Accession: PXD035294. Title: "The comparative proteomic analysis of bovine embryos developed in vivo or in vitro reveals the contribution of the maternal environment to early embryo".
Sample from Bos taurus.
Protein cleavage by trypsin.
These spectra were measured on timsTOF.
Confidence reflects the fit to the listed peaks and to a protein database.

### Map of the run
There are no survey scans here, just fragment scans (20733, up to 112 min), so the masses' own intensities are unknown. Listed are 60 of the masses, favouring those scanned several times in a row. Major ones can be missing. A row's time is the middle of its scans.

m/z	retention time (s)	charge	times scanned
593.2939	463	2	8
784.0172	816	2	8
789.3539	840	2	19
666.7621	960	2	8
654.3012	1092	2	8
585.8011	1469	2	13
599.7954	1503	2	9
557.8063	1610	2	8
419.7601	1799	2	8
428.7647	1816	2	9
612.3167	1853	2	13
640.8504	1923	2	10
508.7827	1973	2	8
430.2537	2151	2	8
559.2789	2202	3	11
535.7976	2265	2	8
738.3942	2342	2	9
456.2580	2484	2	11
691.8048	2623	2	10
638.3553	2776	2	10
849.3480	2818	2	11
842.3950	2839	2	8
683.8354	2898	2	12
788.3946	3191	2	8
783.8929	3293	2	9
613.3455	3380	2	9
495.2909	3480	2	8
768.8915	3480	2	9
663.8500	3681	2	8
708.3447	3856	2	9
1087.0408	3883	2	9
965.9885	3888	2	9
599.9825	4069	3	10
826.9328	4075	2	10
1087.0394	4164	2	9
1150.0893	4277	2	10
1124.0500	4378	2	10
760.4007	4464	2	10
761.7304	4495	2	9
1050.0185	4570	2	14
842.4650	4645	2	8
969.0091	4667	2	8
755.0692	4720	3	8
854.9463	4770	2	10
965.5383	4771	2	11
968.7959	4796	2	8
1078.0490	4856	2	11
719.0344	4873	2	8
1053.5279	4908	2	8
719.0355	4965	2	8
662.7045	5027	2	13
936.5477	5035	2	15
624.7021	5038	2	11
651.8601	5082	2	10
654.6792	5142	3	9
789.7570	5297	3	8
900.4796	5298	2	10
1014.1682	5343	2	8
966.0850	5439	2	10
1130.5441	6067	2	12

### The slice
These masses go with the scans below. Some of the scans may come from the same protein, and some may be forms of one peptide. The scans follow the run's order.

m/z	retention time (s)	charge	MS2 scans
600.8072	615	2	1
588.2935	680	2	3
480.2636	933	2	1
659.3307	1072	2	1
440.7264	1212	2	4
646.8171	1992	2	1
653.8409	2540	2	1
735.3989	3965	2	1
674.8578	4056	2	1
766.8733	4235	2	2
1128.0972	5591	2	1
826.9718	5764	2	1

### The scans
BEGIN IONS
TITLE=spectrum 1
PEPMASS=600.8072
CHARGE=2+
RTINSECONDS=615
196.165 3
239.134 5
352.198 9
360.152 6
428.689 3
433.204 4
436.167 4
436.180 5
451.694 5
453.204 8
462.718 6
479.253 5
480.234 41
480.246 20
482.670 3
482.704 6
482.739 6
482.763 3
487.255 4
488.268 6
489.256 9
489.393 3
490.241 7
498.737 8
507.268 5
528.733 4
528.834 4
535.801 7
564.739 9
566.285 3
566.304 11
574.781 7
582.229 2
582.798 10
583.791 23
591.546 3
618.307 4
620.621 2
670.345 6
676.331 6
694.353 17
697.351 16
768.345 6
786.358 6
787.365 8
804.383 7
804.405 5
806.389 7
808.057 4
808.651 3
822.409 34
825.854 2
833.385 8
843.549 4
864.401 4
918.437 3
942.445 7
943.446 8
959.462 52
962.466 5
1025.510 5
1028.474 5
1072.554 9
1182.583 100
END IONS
Proposed peptides: {"QIHQQLYDR": 0.99}
Protein: Tubulin-specific chaperone D (TBCD, Q28205)
What each peak is:
y3 453.204
y4 566.285
y5 694.353
y6 822.409
y7 959.462
y7 2+ 480.234
y8 1072.554
b4 507.268
y3-NH3 436.180
y5-H2O 676.331
y6-H2O 804.405
y7-NH3 942.445
b4-H2O 489.256
b4-NH3 490.241
b5-NH3 618.307
y7-NH3 M+1 943.446

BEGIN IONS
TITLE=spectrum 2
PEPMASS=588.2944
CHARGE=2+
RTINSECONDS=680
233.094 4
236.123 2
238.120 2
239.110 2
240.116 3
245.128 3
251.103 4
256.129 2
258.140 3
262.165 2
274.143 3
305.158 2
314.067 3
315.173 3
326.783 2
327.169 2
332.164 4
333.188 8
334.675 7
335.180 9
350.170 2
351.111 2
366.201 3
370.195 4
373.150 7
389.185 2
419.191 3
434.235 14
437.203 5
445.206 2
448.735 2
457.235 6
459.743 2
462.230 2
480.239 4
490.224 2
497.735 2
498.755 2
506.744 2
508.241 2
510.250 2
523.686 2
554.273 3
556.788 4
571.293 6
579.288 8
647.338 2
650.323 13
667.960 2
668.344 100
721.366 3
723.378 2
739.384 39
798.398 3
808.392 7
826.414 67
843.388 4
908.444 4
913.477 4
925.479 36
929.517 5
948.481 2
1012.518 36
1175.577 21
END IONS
Proposed peptides: {"YSVSAPHTASR": 0.99}
Protein: Claudin (CLDN6, G3N0D8)
What each peak is:
y3 333.188
y4 434.235
y5 571.293
y6 668.344
y6 2+ 334.675
y7 739.384
y7 2+ 370.195
y8 826.414
y9 925.479
y10 1012.518
b2 251.103
b3 350.170
b4 437.203
b5 508.241
b8 843.388
y2-NH3 245.128
y3-H2O 315.173
y5-NH3 554.273
y7-H2O 721.366
y8-H2O 808.392
y9-NH3 908.444
b2-H2O 233.094
b3-H2O 332.164
b4-H2O 419.191
b5-H2O 490.224
parent-H2O 2+ 579.288
parent 1175.577
internal SAP-H2O 238.120
internal SAP 256.129

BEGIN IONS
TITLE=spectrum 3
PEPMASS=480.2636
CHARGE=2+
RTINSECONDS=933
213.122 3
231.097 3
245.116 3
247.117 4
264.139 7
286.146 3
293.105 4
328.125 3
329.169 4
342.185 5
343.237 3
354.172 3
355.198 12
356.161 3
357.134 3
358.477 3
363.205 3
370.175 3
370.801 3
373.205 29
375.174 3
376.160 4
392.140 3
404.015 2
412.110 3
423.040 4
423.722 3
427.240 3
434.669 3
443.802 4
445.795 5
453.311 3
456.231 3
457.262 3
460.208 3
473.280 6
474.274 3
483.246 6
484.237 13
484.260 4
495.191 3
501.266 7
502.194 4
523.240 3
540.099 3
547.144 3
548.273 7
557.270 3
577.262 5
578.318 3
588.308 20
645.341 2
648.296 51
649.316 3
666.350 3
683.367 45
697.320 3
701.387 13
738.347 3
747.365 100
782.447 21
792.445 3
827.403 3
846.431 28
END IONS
Proposed peptides: {"LVVM(+15.99)QPEK": 0.99}
Protein: Protein disulfide-isomerase A4 (PDIA4, Q29RV1)
What each peak is:
y3 373.205
y4 501.266
y5 648.296
y6 747.365
y7 846.431
y7 2+ 423.722
y3-H2O 355.198
y4-H2O 483.246
y4-NH3 484.237
y6-CH4SO 683.367
b6-H2O 666.350
internal M(+15.99)QPE 502.194

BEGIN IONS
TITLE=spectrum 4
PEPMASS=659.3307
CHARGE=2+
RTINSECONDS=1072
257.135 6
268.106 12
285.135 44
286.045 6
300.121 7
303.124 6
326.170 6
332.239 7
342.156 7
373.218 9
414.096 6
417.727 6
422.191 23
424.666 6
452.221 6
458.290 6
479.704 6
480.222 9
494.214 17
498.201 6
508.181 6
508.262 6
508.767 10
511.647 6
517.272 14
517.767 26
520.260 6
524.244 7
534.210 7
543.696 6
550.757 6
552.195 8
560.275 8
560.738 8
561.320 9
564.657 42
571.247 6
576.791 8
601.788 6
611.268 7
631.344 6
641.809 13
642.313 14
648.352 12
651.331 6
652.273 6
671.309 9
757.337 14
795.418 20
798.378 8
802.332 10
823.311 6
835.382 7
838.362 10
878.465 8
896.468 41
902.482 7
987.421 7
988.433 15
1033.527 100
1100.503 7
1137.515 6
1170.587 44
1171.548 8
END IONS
Proposed peptides: {"FHHTFSTEIAK": 0.99}
Protein: Protein disulfide-isomerase A4 (PDIA4, Q29RV1)
What each peak is:
y5 561.320
y6 648.352
y7 795.418
y8 896.468
y9 1033.527
y9 2+ 517.272
y10 1170.587
b2 285.135
b3 422.191
b6 757.337
b8 987.421
b8 2+ 494.214
b9 1100.503
b9 2+ 550.757
b10 1171.548
y8-H2O 878.465
y9-H2O 2+ 508.262
y10-H2O 2+ 576.791
a2 257.135

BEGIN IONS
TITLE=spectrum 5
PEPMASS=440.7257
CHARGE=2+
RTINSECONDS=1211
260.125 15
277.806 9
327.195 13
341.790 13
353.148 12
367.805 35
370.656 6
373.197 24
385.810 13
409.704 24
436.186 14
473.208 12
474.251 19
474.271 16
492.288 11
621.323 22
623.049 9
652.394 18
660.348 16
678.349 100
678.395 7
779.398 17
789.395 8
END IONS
Proposed peptides: {"TTGEFLGR": 0.98}
Protein: Sodium/potassium-transporting ATPase subunit beta-3 (ATP1B3, Q3T0C6)
What each peak is:
y4 492.288
y6 678.349
y7 779.398
b3 260.125
y6-H2O 660.348

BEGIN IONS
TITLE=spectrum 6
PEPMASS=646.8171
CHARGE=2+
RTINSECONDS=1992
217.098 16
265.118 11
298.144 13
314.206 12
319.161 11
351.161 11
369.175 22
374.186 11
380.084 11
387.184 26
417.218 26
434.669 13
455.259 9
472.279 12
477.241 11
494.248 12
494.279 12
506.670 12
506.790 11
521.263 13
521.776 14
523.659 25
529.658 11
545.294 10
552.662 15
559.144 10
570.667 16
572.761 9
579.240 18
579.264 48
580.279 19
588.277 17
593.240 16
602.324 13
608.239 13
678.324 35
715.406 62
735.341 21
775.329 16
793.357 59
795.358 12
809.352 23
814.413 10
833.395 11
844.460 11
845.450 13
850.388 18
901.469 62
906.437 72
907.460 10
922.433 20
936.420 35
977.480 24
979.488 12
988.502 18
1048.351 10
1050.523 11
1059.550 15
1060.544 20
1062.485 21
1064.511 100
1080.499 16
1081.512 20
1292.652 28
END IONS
Proposed peptides: {"EVSALDVTEDSK": 0.99}
Protein: AT-hook containing transcription factor 1 (AHCTF1, A0ABI0NZI5)
What each peak is:
y5 579.264
y6 678.324
y7 793.357
y8 906.437
y9 977.480
y10 1064.511
b4 387.184
b3-H2O 298.144
b4-H2O 369.175
Likely also present: FSASGELGNGNIK (2+), giving b6 579.240, y6 602.324, y7 715.406, y9 901.469, y10 988.502

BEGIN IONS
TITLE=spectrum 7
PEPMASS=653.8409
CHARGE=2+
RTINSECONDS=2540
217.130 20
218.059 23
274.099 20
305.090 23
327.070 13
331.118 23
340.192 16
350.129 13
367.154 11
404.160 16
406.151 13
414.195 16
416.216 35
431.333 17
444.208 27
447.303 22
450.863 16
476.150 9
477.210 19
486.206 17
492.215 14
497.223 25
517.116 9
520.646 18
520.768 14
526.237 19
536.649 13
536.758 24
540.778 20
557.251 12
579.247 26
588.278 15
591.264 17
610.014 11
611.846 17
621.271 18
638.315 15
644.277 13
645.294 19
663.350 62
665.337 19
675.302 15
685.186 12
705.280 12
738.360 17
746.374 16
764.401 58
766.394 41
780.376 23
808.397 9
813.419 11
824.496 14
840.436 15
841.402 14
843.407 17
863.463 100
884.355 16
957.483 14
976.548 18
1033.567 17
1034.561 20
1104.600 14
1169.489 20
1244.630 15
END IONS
Proposed peptides: {"SDAGLVTC(+57.02)GSVLK": 0.90}
Protein: Stromal cell-derived factor 2-like protein 1 (SDF2L1, Q3T083)
What each peak is:
y6 663.350
y7 764.401
y8 863.463
y9 976.548
y10 1033.567
y11 1104.600
b3 274.099
b5 444.208
y7-H2O 746.374
a5 416.216
internal C(+57.02)GS 305.090
internal C(+57.02)GSV 404.160
y10 M+1 1034.561

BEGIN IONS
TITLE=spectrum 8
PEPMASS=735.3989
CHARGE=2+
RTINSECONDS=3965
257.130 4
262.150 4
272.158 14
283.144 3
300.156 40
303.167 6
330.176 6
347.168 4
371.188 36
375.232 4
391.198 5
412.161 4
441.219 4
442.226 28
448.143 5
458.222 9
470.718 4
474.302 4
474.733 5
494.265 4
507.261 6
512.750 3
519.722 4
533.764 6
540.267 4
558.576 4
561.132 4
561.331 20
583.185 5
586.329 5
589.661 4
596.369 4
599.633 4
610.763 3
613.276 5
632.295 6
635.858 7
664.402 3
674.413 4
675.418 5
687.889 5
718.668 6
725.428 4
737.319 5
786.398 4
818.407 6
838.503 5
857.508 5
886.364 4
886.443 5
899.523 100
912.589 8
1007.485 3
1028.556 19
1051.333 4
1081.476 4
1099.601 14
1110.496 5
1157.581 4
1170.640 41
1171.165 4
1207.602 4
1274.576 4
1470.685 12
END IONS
Proposed peptides: {"(+42.01)-ASVAAEPQLSVVTR": 0.99}
Protein: a variant or close relative of Perilipin-2 (PLIN2, Q9TUM6)
What each peak is:
y3 375.232
y4 474.302
y5 561.331
y6 674.413
y8 899.523
y9 1028.556
y10 1099.601
y11 1170.640
b3 300.156
b4 371.188
b5 442.226
a3 272.158

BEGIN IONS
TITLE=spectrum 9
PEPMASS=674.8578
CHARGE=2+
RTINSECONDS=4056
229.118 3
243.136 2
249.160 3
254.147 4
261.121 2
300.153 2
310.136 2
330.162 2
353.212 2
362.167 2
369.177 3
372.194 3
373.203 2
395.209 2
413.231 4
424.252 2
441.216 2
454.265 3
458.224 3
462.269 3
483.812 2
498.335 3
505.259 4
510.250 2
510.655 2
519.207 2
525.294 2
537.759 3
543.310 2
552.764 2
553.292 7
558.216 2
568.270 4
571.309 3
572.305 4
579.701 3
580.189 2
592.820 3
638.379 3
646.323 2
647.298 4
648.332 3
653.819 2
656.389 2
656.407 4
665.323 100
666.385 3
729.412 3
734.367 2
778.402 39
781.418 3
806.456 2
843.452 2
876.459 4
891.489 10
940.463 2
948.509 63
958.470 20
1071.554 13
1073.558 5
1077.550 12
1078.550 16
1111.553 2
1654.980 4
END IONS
Proposed peptides: {"ASLEGLLPYTER": 0.99}
Protein: Transducin beta-like protein 3 (TBL3, Q2KJJ5)
What each peak is:
y4 568.270
y5 665.323
y6 778.402
y7 891.489
y8 948.509
y9 1077.550
b5 458.224
b6 571.309
b3-H2O 254.147
b6-H2O 553.292
b7-H2O 666.385
a6 543.310
internal PY 261.121
internal LEG 300.153
internal SLE 330.162
internal PYT 362.167

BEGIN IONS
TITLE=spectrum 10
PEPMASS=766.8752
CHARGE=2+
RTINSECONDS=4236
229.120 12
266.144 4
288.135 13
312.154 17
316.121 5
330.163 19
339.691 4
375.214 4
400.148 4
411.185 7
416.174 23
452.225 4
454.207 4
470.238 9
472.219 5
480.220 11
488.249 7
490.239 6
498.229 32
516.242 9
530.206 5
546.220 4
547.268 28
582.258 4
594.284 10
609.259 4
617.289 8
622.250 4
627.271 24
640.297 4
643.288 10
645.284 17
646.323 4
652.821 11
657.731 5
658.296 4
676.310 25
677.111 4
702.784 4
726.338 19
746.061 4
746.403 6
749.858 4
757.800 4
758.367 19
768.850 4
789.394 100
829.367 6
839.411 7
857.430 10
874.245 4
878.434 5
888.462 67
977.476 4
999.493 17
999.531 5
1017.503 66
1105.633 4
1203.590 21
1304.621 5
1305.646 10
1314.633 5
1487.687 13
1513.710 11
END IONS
Proposed peptides: {"EVTWEVLEGDVEK": 0.99}
Protein: Lupus La protein homolog (SSB, P10881)
What each peak is:
y5 547.268
y6 676.310
y7 789.394
y8 888.462
y9 1017.503
y10 1203.590
y11 1304.621
y11 2+ 652.821
b2 229.120
b3 330.163
b4 516.242
b5 645.284
b7 857.430
y6-H2O 658.296
y9-H2O 999.493
b3-H2O 312.154
b4-H2O 498.229
b5-H2O 627.271
b6-H2O 726.338
a4 488.249
a5 617.289
parent-NH3 2+ 758.367
internal TW 288.135

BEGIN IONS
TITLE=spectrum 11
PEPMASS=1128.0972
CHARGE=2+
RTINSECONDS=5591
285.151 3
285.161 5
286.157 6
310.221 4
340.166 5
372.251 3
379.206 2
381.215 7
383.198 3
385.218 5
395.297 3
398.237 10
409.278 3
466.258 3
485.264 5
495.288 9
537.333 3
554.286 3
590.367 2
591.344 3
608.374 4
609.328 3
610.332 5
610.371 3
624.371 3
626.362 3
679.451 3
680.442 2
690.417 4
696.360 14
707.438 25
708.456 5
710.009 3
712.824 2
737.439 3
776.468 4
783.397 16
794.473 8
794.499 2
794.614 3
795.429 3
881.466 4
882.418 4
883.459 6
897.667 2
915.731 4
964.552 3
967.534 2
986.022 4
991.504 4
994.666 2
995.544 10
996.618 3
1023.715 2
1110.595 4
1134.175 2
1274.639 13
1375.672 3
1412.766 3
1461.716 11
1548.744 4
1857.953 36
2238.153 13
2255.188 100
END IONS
Proposed peptides: {"VANLPLVSSTYDLVSSAYISR": 0.99}
Protein: Perilipin-2 (PLIN2, Q9TUM6)
What each peak is:
y5 609.328
y6 696.360
y7 783.397
y9 995.544
y13 1461.716
y14 1548.744
y17 1857.953
y18 2+ 986.022
b3 285.151
b4 398.237
b5 495.288
b6 608.374
b7 707.438
b8 794.473
b4-NH3 381.215
b6-H2O 590.367
b6-NH3 591.344
b7-NH3 690.417
b8-H2O 776.468
b10-H2O 964.552
a7 679.451
parent 2255.188

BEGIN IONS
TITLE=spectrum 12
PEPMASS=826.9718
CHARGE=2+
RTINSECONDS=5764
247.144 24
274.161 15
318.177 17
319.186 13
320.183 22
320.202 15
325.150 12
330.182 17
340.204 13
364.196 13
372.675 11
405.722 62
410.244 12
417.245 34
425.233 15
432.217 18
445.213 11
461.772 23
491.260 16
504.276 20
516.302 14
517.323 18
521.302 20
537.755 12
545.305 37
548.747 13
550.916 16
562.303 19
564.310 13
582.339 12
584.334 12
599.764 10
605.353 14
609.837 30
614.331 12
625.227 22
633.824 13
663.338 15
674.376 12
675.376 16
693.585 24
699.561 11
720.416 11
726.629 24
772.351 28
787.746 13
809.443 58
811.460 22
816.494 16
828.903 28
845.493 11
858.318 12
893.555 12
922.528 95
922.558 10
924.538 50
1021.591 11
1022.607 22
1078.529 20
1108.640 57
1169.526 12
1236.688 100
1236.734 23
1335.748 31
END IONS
Proposed peptides: {"GIFVQSVLPFFVATK": 0.90}
Protein: Very-long-chain 3-oxoacyl-CoA reductase (HSD17B12, F6RBM0)
What each peak is:
y7 809.443
y8 922.528
y8 2+ 461.772
y9 1021.591
y10 1108.640
y11 1236.688
y12 1335.748
b3 318.177
b4 417.245
b5 545.305
y11-H2O 2+ 609.837
b6-H2O 614.331
internal PFFV 491.260
internal PFFVAT 663.338

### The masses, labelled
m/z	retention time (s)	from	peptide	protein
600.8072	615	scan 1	QIHQQLYDR	TBCD
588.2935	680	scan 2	YSVSAPHTASR	CLDN6
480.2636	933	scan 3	LVVM(+15.99)QPEK	PDIA4
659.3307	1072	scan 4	FHHTFSTEIAK	PDIA4
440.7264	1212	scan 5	TTGEFLGR	ATP1B3
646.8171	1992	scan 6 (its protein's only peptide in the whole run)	EVSALDVTEDSK	AHCTF1 (rests on one peptide)
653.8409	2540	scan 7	SDAGLVTC(+57.02)GSVLK	SDF2L1
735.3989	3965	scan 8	(+42.01)-ASVAAEPQLSVVTR	a variant or close relative of PLIN2
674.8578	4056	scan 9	ASLEGLLPYTER	TBL3
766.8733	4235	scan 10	EVTWEVLEGDVEK	SSB
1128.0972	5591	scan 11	VANLPLVSSTYDLVSSAYISR	PLIN2
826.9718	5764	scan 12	GIFVQSVLPFFVATK	HSD17B12

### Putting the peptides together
- Scans 3 and 4: 2 peptides of Protein disulfide-isomerase A4 (PDIA4, Q29RV1). These scans cover residues 335-345 and 354-361 of its 643 residues.
- Scans 8 and 11: 2 peptides of Perilipin-2 (PLIN2, Q9TUM6) or of its close relatives.